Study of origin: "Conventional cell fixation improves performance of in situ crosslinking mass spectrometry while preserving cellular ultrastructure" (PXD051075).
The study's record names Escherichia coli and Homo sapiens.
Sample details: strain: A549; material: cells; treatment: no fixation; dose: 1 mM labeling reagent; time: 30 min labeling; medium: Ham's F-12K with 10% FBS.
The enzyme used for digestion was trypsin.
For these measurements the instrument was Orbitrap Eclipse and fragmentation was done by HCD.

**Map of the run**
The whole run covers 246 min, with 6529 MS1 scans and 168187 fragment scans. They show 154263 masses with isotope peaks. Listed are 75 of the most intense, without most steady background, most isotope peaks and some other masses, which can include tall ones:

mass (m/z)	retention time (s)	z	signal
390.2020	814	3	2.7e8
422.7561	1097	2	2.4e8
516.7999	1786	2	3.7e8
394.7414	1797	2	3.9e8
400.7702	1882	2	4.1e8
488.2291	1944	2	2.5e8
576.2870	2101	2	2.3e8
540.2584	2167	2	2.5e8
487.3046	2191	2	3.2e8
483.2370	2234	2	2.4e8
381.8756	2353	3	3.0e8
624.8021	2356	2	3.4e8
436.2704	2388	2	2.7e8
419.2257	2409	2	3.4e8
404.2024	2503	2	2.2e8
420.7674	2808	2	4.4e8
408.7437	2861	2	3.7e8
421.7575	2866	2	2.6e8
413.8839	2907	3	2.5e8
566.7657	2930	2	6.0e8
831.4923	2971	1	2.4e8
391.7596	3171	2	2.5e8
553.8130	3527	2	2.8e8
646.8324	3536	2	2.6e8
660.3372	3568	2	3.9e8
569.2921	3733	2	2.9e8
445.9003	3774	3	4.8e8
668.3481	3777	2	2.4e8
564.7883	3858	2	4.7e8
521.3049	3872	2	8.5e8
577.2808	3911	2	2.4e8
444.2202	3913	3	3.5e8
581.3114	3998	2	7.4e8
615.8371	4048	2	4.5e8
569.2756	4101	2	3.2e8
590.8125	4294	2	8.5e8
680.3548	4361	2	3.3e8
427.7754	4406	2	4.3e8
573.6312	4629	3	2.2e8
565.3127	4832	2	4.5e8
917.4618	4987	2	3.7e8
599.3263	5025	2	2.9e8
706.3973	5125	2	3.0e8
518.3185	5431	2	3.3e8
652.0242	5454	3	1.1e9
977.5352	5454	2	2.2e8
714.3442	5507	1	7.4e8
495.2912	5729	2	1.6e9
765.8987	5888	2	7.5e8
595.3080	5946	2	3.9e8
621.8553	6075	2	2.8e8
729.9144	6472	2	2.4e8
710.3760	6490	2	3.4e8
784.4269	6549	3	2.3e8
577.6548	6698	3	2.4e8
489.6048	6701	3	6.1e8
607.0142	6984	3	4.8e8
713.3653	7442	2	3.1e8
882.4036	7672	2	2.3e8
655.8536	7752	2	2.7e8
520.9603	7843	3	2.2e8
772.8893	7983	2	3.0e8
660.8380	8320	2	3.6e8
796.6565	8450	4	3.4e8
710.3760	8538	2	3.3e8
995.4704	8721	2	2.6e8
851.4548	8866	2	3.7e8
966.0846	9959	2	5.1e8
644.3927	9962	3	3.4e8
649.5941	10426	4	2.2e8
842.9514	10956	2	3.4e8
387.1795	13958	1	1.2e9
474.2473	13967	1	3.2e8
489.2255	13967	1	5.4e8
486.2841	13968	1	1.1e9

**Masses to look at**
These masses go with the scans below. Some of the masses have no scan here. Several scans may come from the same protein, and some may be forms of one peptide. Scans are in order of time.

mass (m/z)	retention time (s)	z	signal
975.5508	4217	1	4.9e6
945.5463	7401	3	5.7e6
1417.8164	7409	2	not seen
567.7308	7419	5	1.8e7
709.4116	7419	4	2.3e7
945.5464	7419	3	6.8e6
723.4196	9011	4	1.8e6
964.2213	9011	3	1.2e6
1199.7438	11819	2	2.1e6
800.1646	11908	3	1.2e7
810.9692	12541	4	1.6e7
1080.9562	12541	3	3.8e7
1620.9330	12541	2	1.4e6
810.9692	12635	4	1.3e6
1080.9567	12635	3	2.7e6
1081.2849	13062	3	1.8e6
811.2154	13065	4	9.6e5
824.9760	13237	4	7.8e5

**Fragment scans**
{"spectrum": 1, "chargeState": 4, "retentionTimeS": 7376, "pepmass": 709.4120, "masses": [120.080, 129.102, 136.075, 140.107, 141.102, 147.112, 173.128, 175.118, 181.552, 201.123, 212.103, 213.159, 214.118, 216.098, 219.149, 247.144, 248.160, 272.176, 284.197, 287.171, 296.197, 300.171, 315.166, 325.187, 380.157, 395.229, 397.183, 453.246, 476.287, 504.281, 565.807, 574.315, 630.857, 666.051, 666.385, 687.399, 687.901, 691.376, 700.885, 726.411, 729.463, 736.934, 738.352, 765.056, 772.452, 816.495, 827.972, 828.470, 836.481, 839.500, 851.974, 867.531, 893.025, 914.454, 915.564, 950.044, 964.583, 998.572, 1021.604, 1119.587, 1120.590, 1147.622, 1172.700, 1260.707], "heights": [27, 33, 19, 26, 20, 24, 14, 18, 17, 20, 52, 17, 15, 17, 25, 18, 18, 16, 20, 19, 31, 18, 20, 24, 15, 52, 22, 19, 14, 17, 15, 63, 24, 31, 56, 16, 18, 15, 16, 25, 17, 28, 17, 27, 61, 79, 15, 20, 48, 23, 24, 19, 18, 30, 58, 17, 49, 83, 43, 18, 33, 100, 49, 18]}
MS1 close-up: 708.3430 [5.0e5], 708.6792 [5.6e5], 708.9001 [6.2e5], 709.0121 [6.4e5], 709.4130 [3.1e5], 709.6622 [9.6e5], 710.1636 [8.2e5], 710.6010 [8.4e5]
Ranked matches:
1) VTIAQGGVLPNIQAVLLPK(prop)KTESHHK: weak, 60%
2) VTIAQGGVLPNIQAVLLPKK(prop)TESHHK: very weak, 30%
Same sequence; the site is what is uncertain.
Identified fragments (best match): y1 (147.112) | y6 (738.352) | y9 (1147.622) | y9++ (574.315) | y10 (1260.707) | y10++ (630.857) | y11++ (687.399) | y12++ (736.934) | y13++ (772.452) | y14++ (836.481) | y15++ (893.025) | y16++ (950.044) | y17++ (998.572) | y17+++ (666.051) | b2 (201.123) | b8 (726.411) | b9 (839.500) | y1-H2O (129.102) | y9-NH3++ (565.807) | y14-NH3++ (827.972) | b3-H2O (296.197) | a2 (173.128) | GGV internal (214.118) | AVL internal (284.197) | LPN internal (325.187) | PNIQ internal (453.246) | y17+++ iso1 (666.385) | y11++ iso1 (687.901) | y14-NH3++ iso1 (828.470)

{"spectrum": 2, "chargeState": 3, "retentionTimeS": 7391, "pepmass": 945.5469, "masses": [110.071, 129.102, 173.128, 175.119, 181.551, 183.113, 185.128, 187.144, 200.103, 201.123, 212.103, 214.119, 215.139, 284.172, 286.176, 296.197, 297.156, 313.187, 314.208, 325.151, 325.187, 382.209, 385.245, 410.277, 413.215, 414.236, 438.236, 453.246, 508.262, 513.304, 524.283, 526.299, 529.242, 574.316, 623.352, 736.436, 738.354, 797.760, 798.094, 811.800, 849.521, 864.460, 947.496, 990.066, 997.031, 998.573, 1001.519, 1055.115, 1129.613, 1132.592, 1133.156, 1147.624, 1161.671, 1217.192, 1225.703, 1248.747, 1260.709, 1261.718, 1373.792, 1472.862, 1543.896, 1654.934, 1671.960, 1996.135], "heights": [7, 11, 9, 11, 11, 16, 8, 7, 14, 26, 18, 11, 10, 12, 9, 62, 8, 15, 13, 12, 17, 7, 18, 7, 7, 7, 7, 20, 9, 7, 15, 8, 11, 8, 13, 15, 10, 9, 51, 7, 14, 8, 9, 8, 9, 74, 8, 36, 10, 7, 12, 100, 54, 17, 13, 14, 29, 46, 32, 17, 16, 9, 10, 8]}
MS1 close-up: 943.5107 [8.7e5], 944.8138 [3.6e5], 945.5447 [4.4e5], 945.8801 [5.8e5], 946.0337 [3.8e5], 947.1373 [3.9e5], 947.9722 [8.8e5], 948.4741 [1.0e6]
Ranked matches:
1) VTIAQGGVLPNIQAVLLPKK(prop)TESHHK: weak, 45%
2) VTIAQGGVLPNIQAVLLPK(prop)KTESHHK: weak, 40%
Same sequence; the site is what is uncertain.
Identified fragments (best match): y2 (284.172) | y4 (508.262) | y6 (738.354) | y9 (1147.624) | y9++ (574.316) | y10 (1260.709) | y11 (1373.792) | y12 (1472.862) | y13 (1543.896) | y14 (1671.960) | y17 (1996.135) | y17++ (998.573) | y18++ (1055.115) | y20++ (1133.156) | y21++ (1161.671) | y22++ (1225.703) | b2 (201.123) | b3 (314.208) | b4 (385.245) | b5 (513.304) | y1-H2O (129.102) | y9-H2O (1129.613) | y14-NH3 (1654.934) | y17-NH3++ (990.066) | y22-NH3++ (1217.192) | b2-H2O (183.113) | b3-H2O (296.197) | a2 (173.128) | IA internal (185.128) | TI-CO internal (187.144) | AQ internal (200.103) | PN internal (212.103) | GGV internal (214.119) | TI internal (215.139) | K(prop)T internal (286.176) | IAQ internal (313.187) | LPN internal (325.187) | PKK(prop) internal (410.277) | TIAQ internal (414.236) | PNIQ internal (453.246) | PNIQA internal (524.283) | PNIQAV internal (623.352) | Imm-H (110.071)

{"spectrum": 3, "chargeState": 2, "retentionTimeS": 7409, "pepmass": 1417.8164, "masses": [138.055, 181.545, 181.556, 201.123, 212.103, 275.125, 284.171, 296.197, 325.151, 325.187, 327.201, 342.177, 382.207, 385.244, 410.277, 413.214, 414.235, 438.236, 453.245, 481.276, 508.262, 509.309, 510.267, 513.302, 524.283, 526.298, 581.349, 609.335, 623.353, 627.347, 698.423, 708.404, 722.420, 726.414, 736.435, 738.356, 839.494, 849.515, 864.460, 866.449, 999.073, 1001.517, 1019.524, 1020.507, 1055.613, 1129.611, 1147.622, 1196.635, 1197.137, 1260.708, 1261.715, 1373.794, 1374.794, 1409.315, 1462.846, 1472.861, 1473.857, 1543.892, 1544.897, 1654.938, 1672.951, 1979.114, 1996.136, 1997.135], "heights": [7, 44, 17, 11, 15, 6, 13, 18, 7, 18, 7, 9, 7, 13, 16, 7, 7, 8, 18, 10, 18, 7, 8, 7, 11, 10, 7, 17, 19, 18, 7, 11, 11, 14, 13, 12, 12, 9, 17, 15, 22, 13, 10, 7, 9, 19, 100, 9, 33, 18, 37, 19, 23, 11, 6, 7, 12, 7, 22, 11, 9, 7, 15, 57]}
Ranked matches:
1) VTIAQGGVLPNIQAVLLPK(prop)KTESHHK: strong, 85%
2) none of these: very weak, 15%
Identified fragments: y2 (284.171) | y4 (508.262) | y6 (738.356) | y7 (866.449) | y9 (1147.622) | y10 (1260.708) | y11 (1373.794) | y12 (1472.861) | y13 (1543.892) | y17 (1996.136) | b2 (201.123) | b4 (385.244) | b5 (513.302) | b7 (627.347) | b8 (726.414) | b9 (839.494) | y9-H2O (1129.611) | y14-NH3 (1654.938) | y17-NH3 (1979.114) | b3-H2O (296.197) | b7-H2O (609.335) | b8-H2O (708.404) | a8 (698.423) | prec-NH3++ (1409.315) | LPN internal (325.187) | GGVL internal (327.201) | QGGV internal (342.177) | PK(prop)K internal (410.277) | TIAQ internal (414.235) | PNIQ internal (453.245) | PNIQA internal (524.283) | PNIQAV internal (623.353) | y11 iso1 (1374.794) | y12 iso1 (1473.857)

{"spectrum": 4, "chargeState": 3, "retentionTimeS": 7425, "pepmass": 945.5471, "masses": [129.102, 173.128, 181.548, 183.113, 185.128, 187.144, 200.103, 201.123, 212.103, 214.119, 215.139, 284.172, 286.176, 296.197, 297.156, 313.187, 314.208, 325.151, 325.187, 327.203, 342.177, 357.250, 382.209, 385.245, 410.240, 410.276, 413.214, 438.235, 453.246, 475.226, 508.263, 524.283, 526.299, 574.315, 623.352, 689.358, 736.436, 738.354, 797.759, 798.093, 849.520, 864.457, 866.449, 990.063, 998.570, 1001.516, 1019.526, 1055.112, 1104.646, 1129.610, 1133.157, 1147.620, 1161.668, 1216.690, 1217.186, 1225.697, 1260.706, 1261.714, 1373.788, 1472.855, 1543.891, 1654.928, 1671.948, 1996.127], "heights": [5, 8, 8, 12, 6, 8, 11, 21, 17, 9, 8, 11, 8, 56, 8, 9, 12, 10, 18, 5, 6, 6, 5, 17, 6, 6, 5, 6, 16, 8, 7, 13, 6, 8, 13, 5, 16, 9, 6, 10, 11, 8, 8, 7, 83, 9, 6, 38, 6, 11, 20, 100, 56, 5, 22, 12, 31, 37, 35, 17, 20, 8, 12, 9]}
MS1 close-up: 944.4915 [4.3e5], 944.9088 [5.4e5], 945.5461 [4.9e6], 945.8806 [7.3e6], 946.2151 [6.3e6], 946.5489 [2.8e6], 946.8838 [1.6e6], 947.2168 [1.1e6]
The same neutral mass as scan 3, at another charge and at about the same time. Recurring here: scan 3's y6, y7, y9, y10, y11, y12, y13 and y17.
Ranked matches:
1) VTIAQGGVLPNIQAVLLPK(prop)KTESHHK: moderate, 80%
2) none of these: very weak, 20%
Identified fragments: y2 (284.172) | y4 (508.263) | y6 (738.354) | y7 (866.449) | y9 (1147.620) | y9++ (574.315) | y10 (1260.706) | y11 (1373.788) | y12 (1472.855) | y13 (1543.891) | y14 (1671.948) | y17 (1996.127) | y17++ (998.570) | y18++ (1055.112) | y19++ (1104.646) | y20++ (1133.157) | y21++ (1161.668) | y22++ (1225.697) | b2 (201.123) | b3 (314.208) | b4 (385.245) | y1-H2O (129.102) | y9-H2O (1129.610) | y14-NH3 (1654.928) | y17-NH3++ (990.063) | y22-H2O++ (1216.690) | y22-NH3++ (1217.186) | b2-H2O (183.113) | b3-H2O (296.197) | a2 (173.128) | a4 (357.250) | IA internal (185.128) | TI-CO internal (187.144) | AQ internal (200.103) | PN internal (212.103) | GGV internal (214.119) | TI internal (215.139) | TIA internal (286.176) | IAQ internal (313.187) | LPN internal (325.187) | GGVL internal (327.203) | QGGV internal (342.177) | PK(prop)K internal (410.276) | PNIQ internal (453.246) | PNIQA internal (524.283) | PNIQAV internal (623.352) | y10 iso1 (1261.714)

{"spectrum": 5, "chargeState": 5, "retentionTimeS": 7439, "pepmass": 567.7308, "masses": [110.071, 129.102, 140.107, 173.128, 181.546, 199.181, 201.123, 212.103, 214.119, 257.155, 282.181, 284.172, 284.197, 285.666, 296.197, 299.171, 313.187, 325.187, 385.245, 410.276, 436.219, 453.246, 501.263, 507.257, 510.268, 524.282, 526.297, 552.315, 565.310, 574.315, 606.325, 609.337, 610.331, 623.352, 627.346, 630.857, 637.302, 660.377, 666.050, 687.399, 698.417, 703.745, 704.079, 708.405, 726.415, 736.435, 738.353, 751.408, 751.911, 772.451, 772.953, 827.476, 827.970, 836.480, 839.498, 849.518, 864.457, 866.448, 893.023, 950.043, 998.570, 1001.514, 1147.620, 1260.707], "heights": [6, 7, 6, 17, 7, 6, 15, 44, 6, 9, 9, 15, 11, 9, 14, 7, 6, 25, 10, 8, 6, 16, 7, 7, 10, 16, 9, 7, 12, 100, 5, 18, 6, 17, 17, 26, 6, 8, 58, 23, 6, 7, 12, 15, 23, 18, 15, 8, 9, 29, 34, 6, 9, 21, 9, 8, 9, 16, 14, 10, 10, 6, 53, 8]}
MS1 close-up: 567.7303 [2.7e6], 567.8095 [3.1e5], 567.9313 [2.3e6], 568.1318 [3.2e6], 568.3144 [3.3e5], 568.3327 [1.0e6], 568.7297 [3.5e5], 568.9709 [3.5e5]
The same neutral mass as scan 3, at another charge and at about the same time. Recurring here: that scan's b7, b8, b9, y2, y6, y7, y9 and y10.
Ranked matches:
1) VTIAQGGVLPNIQAVLLPK(prop)KTESHHK: strong, 90%
Identified fragments: y2 (284.172) | y5 (637.302) | y6 (738.353) | y7 (866.448) | y9 (1147.620) | y9++ (574.315) | y10 (1260.707) | y10++ (630.857) | y11++ (687.399) | y13++ (772.451) | y14++ (836.480) | y15++ (893.023) | y16++ (950.043) | y17++ (998.570) | y17+++ (666.050) | y18+++ (703.745) | b2 (201.123) | b4 (385.245) | b7 (627.346) | b8 (726.415) | b9 (839.498) | y1-H2O (129.102) | y9-H2O++ (565.310) | y14-H2O++ (827.476) | y14-NH3++ (827.970) | b3-H2O (296.197) | b6-H2O (552.315) | b7-H2O (609.337) | b8-H2O (708.405) | a2 (173.128) | a8 (698.417) | PN internal (212.103) | GGV internal (214.119) | PK(prop) internal (282.181) | AVL internal (284.197) | QAV internal (299.171) | IAQ internal (313.187) | LPN internal (325.187) | PK(prop)K internal (410.276) | PNIQ internal (453.246) | PNIQA internal (524.282) | PNIQAV internal (623.352) | Imm-H (110.071) | y18+++ iso1 (704.079) | y13++ iso1 (772.953)

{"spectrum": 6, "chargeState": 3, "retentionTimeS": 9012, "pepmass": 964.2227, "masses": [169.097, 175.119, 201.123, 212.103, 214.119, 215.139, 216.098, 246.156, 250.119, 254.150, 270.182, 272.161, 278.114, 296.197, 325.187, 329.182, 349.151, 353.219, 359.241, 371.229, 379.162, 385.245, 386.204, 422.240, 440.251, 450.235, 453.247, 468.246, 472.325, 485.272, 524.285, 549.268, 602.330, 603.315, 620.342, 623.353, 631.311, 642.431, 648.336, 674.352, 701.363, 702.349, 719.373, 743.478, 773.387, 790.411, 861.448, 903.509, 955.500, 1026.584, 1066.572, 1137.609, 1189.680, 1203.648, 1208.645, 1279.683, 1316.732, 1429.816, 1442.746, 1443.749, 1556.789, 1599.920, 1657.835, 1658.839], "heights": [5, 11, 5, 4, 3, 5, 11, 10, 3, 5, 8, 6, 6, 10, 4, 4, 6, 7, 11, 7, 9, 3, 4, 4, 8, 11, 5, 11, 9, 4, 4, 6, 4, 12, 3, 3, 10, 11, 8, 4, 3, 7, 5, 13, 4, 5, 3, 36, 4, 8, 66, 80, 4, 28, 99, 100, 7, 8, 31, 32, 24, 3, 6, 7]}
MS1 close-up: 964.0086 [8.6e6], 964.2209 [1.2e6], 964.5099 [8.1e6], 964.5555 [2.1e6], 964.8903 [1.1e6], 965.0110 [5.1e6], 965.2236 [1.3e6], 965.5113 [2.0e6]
Ranked matches:
1) VTIAQGGVLPNIQAVLLPKK(prop)TESHHK(prop): very weak, 20%
2) VTIAQGGVLPNIQAVLLPK(prop)KTESHHK(prop): very weak, 15%
3) none of these: moderate, 65%
Same sequence; the site is what is uncertain.
Identified fragments (best match): y9 (1203.648) | y9++ (602.330) | y10 (1316.732) | y11 (1429.816) | y13 (1599.920) | y17++ (1026.584) | y21++ (1189.680) | b2 (201.123) | b4 (385.245) | b3-H2O (296.197)

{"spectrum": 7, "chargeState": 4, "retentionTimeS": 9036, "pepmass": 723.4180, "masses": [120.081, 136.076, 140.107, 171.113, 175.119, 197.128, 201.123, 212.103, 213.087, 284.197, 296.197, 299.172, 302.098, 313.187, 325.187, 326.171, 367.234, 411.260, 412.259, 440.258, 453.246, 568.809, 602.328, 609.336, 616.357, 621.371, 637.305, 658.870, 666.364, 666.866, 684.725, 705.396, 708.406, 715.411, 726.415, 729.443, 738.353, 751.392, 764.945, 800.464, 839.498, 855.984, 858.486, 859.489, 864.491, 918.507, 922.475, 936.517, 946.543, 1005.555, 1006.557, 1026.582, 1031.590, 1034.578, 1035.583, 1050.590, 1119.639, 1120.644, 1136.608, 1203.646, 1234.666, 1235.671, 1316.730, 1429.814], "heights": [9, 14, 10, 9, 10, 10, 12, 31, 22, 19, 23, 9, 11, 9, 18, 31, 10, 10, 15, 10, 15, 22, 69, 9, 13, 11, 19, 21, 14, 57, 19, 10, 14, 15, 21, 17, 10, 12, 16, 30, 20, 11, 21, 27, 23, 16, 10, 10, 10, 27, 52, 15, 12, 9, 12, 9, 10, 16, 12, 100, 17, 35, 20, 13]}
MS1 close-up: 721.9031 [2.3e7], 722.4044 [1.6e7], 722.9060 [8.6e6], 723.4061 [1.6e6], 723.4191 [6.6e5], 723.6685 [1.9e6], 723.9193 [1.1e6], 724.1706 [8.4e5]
Relative to scan 3, this peptide measures about 56.02 Da heavier. Shared peaks include scan 3's b2, b8, b9 and y6. Shifted by that mass: scan 3's y7 to 922.475, y9 to 1203.646, y10 to 1316.730, y11 to 1429.814.
Ranked matches:
1) VTIAQGGVLPNIQAVLLPK(prop)K(prop)TESHHK: strong, 90%
Identified fragments: y5 (637.305) | y6 (738.353) | y7 (922.475) | y9 (1203.646) | y9++ (602.328) | y10 (1316.730) | y10++ (658.870) | y11 (1429.814) | y11++ (715.411) | y12++ (764.945) | y13++ (800.464) | y14++ (864.491) | y17++ (1026.582) | y17+++ (684.725) | b2 (201.123) | b8 (726.415) | b9 (839.498) | b11 (1050.590) | y14-NH3++ (855.984) | b3-H2O (296.197) | b4-H2O (367.234) | b7-H2O (609.336) | b8-H2O (708.406) | AV internal (171.113) | PN internal (212.103) | AVL internal (284.197) | QAV internal (299.172) | IAQ internal (313.187) | LPN internal (325.187) | PNIQ internal (453.246)

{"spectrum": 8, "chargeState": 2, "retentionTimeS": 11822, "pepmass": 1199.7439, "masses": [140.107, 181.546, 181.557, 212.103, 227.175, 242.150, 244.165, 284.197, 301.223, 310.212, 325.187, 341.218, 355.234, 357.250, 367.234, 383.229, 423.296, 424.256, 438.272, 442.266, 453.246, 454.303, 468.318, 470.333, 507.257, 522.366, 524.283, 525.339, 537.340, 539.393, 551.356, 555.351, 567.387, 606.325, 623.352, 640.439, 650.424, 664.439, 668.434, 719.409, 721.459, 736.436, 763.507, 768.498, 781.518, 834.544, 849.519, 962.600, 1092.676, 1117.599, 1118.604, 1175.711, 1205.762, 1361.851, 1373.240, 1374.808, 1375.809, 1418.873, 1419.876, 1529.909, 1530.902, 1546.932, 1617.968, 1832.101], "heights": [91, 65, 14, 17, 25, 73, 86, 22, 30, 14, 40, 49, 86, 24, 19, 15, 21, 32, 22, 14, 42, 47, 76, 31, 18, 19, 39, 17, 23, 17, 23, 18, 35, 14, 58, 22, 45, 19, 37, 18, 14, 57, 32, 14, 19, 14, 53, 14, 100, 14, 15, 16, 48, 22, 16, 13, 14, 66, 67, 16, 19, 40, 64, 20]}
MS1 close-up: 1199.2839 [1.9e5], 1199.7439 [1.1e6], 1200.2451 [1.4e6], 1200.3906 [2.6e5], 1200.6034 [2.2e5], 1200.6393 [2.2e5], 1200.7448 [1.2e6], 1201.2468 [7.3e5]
Ranked matches:
1) LLGK(prop)VTIAQGGVLPNIQAVLLPK: strong, 90%
Identified fragments: y2 (244.165) | y3 (357.250) | y4 (470.333) | y6 (640.439) | y7 (768.498) | y10 (1092.676) | y11 (1205.762) | y13 (1361.851) | y14 (1418.873) | y15 (1546.932) | y16 (1617.968) | y18 (1832.101) | b2 (227.175) | b3 (284.197) | b4 (468.318) | b5 (567.387) | b6 (668.434) | b7 (781.518) | y15-NH3 (1529.909) | b6-H2O (650.424) | b7-H2O (763.507) | b8-H2O (834.544) | b9-H2O (962.600) | b12-H2O (1175.711) | a5 (539.393) | PN internal (212.103) | GK(prop) internal (242.150) | VLP internal (310.212) | LPN internal (325.187) | GK(prop)V internal (341.218) | LGK(prop) internal (355.234) | GVLP internal (367.234) | VLLP internal (423.296) | VLPN internal (424.256) | LPNI internal (438.272) | GK(prop)VT internal (442.266) | PNIQ internal (453.246) | LGK(prop)V internal (454.303) | PNIQA internal (524.283) | PNIQAV internal (623.352) | y14 iso1 (1419.876) | y15-NH3 iso1 (1530.902)

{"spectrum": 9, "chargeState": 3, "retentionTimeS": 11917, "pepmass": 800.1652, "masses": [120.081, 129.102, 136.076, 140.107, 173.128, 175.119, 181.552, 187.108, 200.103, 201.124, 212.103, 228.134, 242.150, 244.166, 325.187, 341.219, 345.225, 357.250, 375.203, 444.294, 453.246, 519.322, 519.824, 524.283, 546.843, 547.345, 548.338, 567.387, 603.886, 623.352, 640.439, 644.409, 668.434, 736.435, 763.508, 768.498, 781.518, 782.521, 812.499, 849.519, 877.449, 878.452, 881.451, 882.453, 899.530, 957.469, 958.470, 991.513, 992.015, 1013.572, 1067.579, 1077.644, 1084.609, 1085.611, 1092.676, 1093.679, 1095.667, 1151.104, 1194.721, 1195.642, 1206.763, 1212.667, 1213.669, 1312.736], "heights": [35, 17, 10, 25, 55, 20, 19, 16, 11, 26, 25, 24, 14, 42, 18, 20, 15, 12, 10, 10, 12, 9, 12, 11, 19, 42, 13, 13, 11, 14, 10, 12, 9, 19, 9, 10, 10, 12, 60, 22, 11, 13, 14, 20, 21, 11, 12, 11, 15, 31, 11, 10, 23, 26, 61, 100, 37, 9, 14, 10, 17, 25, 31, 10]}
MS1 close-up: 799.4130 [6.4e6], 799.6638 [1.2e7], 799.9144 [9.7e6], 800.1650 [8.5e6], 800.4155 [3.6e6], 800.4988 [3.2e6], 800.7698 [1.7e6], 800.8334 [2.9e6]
Ranked matches:
1) LLGK(prop)VTIAQGGVLPNIQAVLLPK: weak, 40%
2) none of these: weak, 60%
Identified fragments: y2 (244.166) | y3 (357.250) | y6 (640.439) | y7 (768.498) | y10 (1092.676) | y10++ (546.843) | b5 (567.387) | b6 (668.434) | b7 (781.518) | b10++ (519.322) | y1-H2O (129.102) | y12-NH3++ (644.409) | b7-H2O (763.508)

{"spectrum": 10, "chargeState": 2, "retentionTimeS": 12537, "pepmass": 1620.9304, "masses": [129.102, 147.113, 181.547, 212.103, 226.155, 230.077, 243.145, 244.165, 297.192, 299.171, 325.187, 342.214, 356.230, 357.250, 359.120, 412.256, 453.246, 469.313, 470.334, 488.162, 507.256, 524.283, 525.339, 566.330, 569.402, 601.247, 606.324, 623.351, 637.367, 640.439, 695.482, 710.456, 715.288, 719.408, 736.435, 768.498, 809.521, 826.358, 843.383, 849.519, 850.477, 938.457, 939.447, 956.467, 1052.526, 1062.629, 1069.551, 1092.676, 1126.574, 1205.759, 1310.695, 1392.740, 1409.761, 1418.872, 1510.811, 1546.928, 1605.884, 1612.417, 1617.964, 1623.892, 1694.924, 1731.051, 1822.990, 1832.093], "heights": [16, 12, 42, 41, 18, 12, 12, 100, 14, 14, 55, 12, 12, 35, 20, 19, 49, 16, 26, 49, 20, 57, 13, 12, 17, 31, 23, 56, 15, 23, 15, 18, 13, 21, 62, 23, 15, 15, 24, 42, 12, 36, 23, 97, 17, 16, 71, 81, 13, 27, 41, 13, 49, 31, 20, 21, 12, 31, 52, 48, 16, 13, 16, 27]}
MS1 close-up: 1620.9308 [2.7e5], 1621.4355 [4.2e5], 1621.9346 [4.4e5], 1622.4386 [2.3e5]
Against scan 8, the neutral mass is about 842.37 Da heavier. Recurring here: that scan's y6, y7, y10, y11, y14, y15, y16 and y18. Moved by the same mass: scan 8's b2 to 1069.551 (b9 here), b3 to 1126.574 (b10 here), b4 to 1310.695 (b11 here), b5 to 1409.761 (b12 here), b6 to 1510.811 (b13 here).
Ranked matches:
1) NDEELNKLLGK(prop)VTIAQGGVLPNIQAVLLPK: strong, 90%
Identified fragments: y1 (147.113) | y2 (244.165) | y3 (357.250) | y4 (470.334) | y5 (569.402) | y6 (640.439) | y7 (768.498) | y10 (1092.676) | y11 (1205.759) | y14 (1418.872) | y15 (1546.928) | y16 (1617.964) | y17 (1731.051) | y18 (1832.093) | b2 (230.077) | b3 (359.120) | b4 (488.162) | b5 (601.247) | b6 (715.288) | b7 (843.383) | b8 (956.467) | b9 (1069.551) | b10 (1126.574) | b11 (1310.695) | b12 (1409.761) | b13 (1510.811) | b14 (1623.892) | b15 (1694.924) | b16 (1822.990) | y1-H2O (129.102) | y2-H2O (226.155) | b7-NH3 (826.358) | b8-H2O (938.457) | b8-NH3 (939.447) | b9-NH3 (1052.526) | b12-NH3 (1392.740) | b14-H2O (1605.884) | prec-NH3++ (1612.417) | PN internal (212.103) | NK internal (243.145) | QAV internal (299.171) | LPN internal (325.187) | LNK internal (356.230) | IQAV internal (412.256) | PNIQ internal (453.246) | LNKL internal (469.313) | PNIQA internal (524.283) | PNIQAV internal (623.351)

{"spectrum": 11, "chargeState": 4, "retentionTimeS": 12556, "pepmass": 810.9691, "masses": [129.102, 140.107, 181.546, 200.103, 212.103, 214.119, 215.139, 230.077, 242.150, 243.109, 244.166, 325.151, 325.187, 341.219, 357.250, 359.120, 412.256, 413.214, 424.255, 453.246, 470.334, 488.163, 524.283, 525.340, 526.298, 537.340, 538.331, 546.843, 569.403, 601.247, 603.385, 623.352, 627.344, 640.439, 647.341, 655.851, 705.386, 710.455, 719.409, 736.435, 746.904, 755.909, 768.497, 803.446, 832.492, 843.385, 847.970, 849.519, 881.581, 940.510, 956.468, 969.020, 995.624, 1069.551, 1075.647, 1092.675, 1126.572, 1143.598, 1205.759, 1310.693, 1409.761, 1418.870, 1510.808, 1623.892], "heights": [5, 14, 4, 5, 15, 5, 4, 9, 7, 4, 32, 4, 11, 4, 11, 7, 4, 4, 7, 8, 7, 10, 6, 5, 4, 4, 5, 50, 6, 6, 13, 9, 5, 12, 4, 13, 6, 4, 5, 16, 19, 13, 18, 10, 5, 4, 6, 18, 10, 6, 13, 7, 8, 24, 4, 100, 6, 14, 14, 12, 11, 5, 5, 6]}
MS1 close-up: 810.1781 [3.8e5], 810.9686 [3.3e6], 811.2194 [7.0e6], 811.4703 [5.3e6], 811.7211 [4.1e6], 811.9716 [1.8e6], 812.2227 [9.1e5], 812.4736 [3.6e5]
Same neutral mass as scan 10, in a different charge state and at about the same time. The peaks in common include scan 10's y3, y4, y5, y6, y7, y10, y11 and y14.
Ranked matches:
1) NDEELNKLLGK(prop)VTIAQGGVLPNIQAVLLPK: strong, 90%
Identified fragments: y2 (244.166) | y3 (357.250) | y4 (470.334) | y5 (569.403) | y6 (640.439) | y7 (768.497) | y8 (881.581) | y9 (995.624) | y10 (1092.675) | y10++ (546.843) | y11 (1205.759) | y11++ (603.385) | y14 (1418.870) | b2 (230.077) | b3 (359.120) | b4 (488.163) | b5 (601.247) | b7 (843.385) | b8 (956.468) | b9 (1069.551) | b10 (1126.572) | b11 (1310.693) | b11++ (655.851) | b12 (1409.761) | b12++ (705.386) | b13 (1510.808) | b13++ (755.909) | b14 (1623.892) | b15++ (847.970) | b17++ (940.510) | b17+++ (627.344) | b18++ (969.020) | y1-H2O (129.102) | y10-NH3 (1075.647) | y10-NH3++ (538.331) | b11-NH3++ (647.341) | b13-H2O++ (746.904) | b14-H2O++ (803.446) | AQ internal (200.103) | PN internal (212.103) | GGV internal (214.119) | TI internal (215.139) | GK(prop) internal (242.150) | QGG internal (243.109) | LPN internal (325.187) | GK(prop)V internal (341.219) | IQAV internal (412.256) | VLPN internal (424.255) | PNIQ internal (453.246) | PNIQA internal (524.283) | PNIQAV internal (623.352)

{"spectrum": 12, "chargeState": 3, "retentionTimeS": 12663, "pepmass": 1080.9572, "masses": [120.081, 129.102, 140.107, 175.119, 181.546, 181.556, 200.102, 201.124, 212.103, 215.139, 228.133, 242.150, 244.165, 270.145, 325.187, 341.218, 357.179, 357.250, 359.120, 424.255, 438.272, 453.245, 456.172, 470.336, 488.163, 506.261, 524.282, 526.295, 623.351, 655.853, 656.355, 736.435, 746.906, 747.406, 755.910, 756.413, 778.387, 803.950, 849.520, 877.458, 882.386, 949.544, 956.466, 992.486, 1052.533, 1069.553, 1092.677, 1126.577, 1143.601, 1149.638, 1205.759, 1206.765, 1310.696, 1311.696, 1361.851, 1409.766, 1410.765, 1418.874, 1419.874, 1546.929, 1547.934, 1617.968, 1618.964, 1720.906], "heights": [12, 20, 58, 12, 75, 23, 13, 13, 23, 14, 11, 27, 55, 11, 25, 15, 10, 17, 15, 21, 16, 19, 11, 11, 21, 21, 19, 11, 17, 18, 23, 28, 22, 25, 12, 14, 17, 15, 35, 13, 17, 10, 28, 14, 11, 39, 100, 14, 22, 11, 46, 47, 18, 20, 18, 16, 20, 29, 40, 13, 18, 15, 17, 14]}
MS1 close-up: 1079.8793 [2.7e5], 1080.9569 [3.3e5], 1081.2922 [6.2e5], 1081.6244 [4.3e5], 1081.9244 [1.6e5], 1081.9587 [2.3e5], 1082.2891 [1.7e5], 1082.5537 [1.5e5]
Same neutral mass as scan 11, at another charge, but 2 min later. Recurring here: that scan's b12, b13++, y2, y3, y4, y10, y11 and y14.
Ranked matches:
1) NDEELNKLLGK(prop)VTIAQGGVLPNIQAVLLPK: strong, 90%
Identified fragments: y2 (244.165) | y3 (357.250) | y4 (470.336) | y10 (1092.677) | y11 (1205.759) | y13 (1361.851) | y14 (1418.874) | y15 (1546.929) | y16 (1617.968) | b3 (359.120) | b4 (488.163) | b8 (956.466) | b9 (1069.553) | b10 (1126.577) | b11 (1310.696) | b11++ (655.853) | b12 (1409.766) | b13++ (755.910) | y1-H2O (129.102) | b9-NH3 (1052.533) | b13-H2O++ (746.906) | LPN internal (325.187) | GK(prop)V internal (341.218) | ELN internal (357.179) | VLPN internal (424.255) | LPNI internal (438.272) | PNIQ internal (453.245) | PNIQA internal (524.282) | PNIQAV internal (623.351) | b11++ iso1 (656.355) | b13-H2O++ iso1 (747.406) | b13++ iso1 (756.413) | y11 iso1 (1206.765) | b11 iso1 (1311.696) | b12 iso1 (1410.765) | y14 iso1 (1419.874) | y15 iso1 (1547.934) | y16 iso1 (1618.964)

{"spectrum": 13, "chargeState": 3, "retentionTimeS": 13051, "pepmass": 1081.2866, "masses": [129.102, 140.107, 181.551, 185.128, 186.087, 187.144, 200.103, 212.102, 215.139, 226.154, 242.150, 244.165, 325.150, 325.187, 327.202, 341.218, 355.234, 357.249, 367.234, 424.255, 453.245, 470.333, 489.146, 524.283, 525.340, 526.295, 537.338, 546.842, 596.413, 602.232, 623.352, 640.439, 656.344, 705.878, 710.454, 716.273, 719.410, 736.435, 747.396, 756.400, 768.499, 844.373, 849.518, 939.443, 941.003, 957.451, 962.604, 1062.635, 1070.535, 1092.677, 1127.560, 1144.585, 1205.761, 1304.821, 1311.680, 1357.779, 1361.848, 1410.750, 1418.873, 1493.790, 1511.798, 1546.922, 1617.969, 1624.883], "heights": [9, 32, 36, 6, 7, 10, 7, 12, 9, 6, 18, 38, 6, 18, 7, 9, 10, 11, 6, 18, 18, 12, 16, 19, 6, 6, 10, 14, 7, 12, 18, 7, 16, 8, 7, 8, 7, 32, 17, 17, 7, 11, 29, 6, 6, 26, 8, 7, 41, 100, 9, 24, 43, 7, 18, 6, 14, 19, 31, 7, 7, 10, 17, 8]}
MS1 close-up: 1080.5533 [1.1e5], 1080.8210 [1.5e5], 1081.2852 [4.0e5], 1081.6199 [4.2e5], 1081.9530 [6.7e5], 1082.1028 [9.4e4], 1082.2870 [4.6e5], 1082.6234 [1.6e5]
Relative to scan 12, the neutral mass is about 0.99 Da heavier. Recurring here: that scan's y3, y4, y10, y11, y13, y14, y15 and y16. Shifted by that mass, divided by the ion's charge: that scan's b11 to 1311.680, b11++ to 656.344, b12 to 1410.750, b13++ to 756.400.
Ranked matches:
1) NDEELNKLLGK(cam)VTIAQGGVLPNIQAVLLPK: weak, 60%
2) NDEELNK(cam)LLGKVTIAQGGVLPNIQAVLLPK: very weak, 10%
3) none of these: very weak, 30%
Same sequence; the site is what is uncertain.
Identified fragments (best match): y2 (244.165) | y3 (357.249) | y4 (470.333) | y6 (640.439) | y7 (768.499) | y10 (1092.677) | y10++ (546.842) | y11 (1205.761) | y12 (1304.821) | y13 (1361.848) | y14 (1418.873) | y15 (1546.922) | y16 (1617.969) | b11 (1311.680) | b11++ (656.344) | b12 (1410.750) | b12++ (705.878) | b13 (1511.798) | b13++ (756.400) | b14 (1624.883) | b17++ (941.003) | y1-H2O (129.102) | y2-H2O (226.154) | b8-NH3 (939.443) | b13-H2O (1493.790) | b13-H2O++ (747.396) | IA internal (185.128) | QG internal (186.087) | TI-CO internal (187.144) | AQ internal (200.103) | PN internal (212.102) | TI internal (215.139) | IQ internal (242.150) | LPN internal (325.187) | GGVL internal (327.202) | GVLP internal (367.234) | VLPN internal (424.255) | PNIQ internal (453.245) | PNIQA internal (524.283) | PNIQAV internal (623.352)

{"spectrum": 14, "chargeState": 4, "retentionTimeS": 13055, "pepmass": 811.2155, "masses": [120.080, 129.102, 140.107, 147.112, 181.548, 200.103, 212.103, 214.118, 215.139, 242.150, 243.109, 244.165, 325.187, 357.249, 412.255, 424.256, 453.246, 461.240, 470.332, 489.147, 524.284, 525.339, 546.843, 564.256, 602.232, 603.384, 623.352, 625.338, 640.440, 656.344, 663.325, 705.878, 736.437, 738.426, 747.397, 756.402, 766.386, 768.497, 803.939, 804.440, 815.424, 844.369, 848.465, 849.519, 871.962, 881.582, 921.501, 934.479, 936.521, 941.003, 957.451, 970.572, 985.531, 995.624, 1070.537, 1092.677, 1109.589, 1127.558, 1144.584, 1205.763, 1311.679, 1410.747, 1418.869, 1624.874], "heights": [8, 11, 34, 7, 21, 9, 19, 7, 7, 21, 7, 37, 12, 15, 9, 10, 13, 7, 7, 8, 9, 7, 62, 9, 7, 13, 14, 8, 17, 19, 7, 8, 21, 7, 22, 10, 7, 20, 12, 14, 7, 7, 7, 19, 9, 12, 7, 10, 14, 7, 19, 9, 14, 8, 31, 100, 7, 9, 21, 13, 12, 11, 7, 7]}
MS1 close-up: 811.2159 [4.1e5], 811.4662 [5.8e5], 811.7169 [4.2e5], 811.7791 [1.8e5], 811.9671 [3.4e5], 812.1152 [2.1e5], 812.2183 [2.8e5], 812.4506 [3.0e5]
Ranked matches:
1) NDEELNKLLGK(cam)VTIAQGGVLPNIQAVLLPK: very weak, 30%
2) NDEELNK(cam)LLGKVTIAQGGVLPNIQAVLLPK: very weak, 30%
3) ND(cam)EELNKLLGKVTIAQGGVLPNIQAVLLPK: very weak, 5%
4) none of these: very weak, 35%
Same sequence; the site is what is uncertain.
Identified fragments (best match): y1 (147.112) | y2 (244.165) | y3 (357.249) | y4 (470.332) | y6 (640.440) | y7 (768.497) | y8 (881.582) | y9 (995.624) | y10 (1092.677) | y10++ (546.843) | y11 (1205.763) | y11++ (603.384) | y14 (1418.869) | b11 (1311.679) | b11++ (656.344) | b12 (1410.747) | b12++ (705.878) | b13++ (756.402) | b14 (1624.874) | b15++ (848.465) | b17++ (941.003) | y1-H2O (129.102) | b13-H2O++ (747.397) | b14-H2O++ (803.939) | b14-NH3++ (804.440) | AQ internal (200.103) | PN internal (212.103) | GGV internal (214.118) | TI internal (215.139) | IQ internal (242.150) | QGG internal (243.109) | LPN internal (325.187) | IQAV internal (412.255) | VLPN internal (424.256) | PNIQ internal (453.246) | PNIQA internal (524.284) | PNIQAV internal (623.352)

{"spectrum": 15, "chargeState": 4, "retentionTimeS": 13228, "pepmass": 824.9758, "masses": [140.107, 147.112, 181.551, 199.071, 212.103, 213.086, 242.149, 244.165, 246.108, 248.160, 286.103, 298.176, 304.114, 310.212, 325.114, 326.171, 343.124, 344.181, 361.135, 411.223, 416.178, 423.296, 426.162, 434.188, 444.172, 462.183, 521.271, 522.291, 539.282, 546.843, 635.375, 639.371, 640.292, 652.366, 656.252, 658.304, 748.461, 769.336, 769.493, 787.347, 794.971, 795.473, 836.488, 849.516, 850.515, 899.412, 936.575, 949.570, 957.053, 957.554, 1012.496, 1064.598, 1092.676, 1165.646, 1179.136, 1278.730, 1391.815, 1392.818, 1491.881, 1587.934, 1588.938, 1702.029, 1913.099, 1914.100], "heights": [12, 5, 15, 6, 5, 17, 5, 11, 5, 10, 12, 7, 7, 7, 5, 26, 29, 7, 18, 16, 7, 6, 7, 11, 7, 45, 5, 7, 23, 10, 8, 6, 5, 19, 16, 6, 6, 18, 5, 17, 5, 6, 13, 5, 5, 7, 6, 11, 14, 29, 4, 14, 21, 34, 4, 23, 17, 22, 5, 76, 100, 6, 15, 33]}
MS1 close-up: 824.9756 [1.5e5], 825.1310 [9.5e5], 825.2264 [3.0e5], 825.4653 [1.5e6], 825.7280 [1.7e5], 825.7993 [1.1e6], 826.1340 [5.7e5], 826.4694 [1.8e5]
Ranked matches:
1) NDEELNK(prop)LLGK(prop)VTIAQGGVLPNIQAVLLPK: very weak, 25%
2) none of these: moderate, 75%
Identified fragments: y1 (147.112) | y2 (244.165) | y10 (1092.676) | y10++ (546.843) | b7 (899.412) | b8 (1012.496)

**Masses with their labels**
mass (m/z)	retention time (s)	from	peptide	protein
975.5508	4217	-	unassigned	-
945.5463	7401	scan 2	VTIAQGGVLPNIQAVLLPKK(prop)TESHHK (site uncertain)	H2AC18 (or a close relative)
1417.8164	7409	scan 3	VTIAQGGVLPNIQAVLLPK(prop)KTESHHK	H2AC18 (or a close relative)
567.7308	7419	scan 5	VTIAQGGVLPNIQAVLLPK(prop)KTESHHK	H2AC18 (or a close relative)
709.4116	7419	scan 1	VTIAQGGVLPNIQAVLLPK(prop)KTESHHK (site uncertain)	H2AC18 (or a close relative)
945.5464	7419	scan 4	VTIAQGGVLPNIQAVLLPK(prop)KTESHHK (uncertain)	H2AC18 (or a close relative), if the peptide is right
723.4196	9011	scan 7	VTIAQGGVLPNIQAVLLPK(prop)K(prop)TESHHK	H2AC18 (or a close relative)
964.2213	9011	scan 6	VTIAQGGVLPNIQAVLLPKK(prop)TESHHK(prop) (only a guess)	H2AC18 (or a close relative), if the peptide is right
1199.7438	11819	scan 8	LLGK(prop)VTIAQGGVLPNIQAVLLPK	H2AC18 (or a close relative)
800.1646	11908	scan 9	LLGK(prop)VTIAQGGVLPNIQAVLLPK (only a guess)	H2AC18 (or a close relative), if the peptide is right
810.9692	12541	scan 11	NDEELNKLLGK(prop)VTIAQGGVLPNIQAVLLPK	H2AC18 (or a close relative)
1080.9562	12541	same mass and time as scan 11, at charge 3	NDEELNKLLGK(prop)VTIAQGGVLPNIQAVLLPK	H2AC18 (or a close relative)
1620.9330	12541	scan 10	NDEELNKLLGK(prop)VTIAQGGVLPNIQAVLLPK	H2AC18 (or a close relative)
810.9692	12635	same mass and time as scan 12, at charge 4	NDEELNKLLGK(prop)VTIAQGGVLPNIQAVLLPK	H2AC18 (or a close relative)
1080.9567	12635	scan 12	NDEELNKLLGK(prop)VTIAQGGVLPNIQAVLLPK	H2AC18 (or a close relative)
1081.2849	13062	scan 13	NDEELNKLLGK(cam)VTIAQGGVLPNIQAVLLPK (uncertain)	H2AC18 (or a close relative), if the peptide is right
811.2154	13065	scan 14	NDEELNKLLGK(cam)VTIAQGGVLPNIQAVLLPK (only a guess)	H2AC18 (or a close relative), if the peptide is right
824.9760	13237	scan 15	NDEELNK(prop)LLGK(prop)VTIAQGGVLPNIQAVLLPK (only a guess)	H2AC18 (or a close relative), if the peptide is right

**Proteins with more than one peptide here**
- Scans 1, 2, 3, 5, 7, 8, 10, 11 and 12: 3 peptides of Histone H2A type 2-A (H2AC18, Q6FI13). These scans cover residues 90-126 of its 130 residues. Each could also come from a close relative. Scans 4, 6, 9, 13, 14 and 15 may belong here too.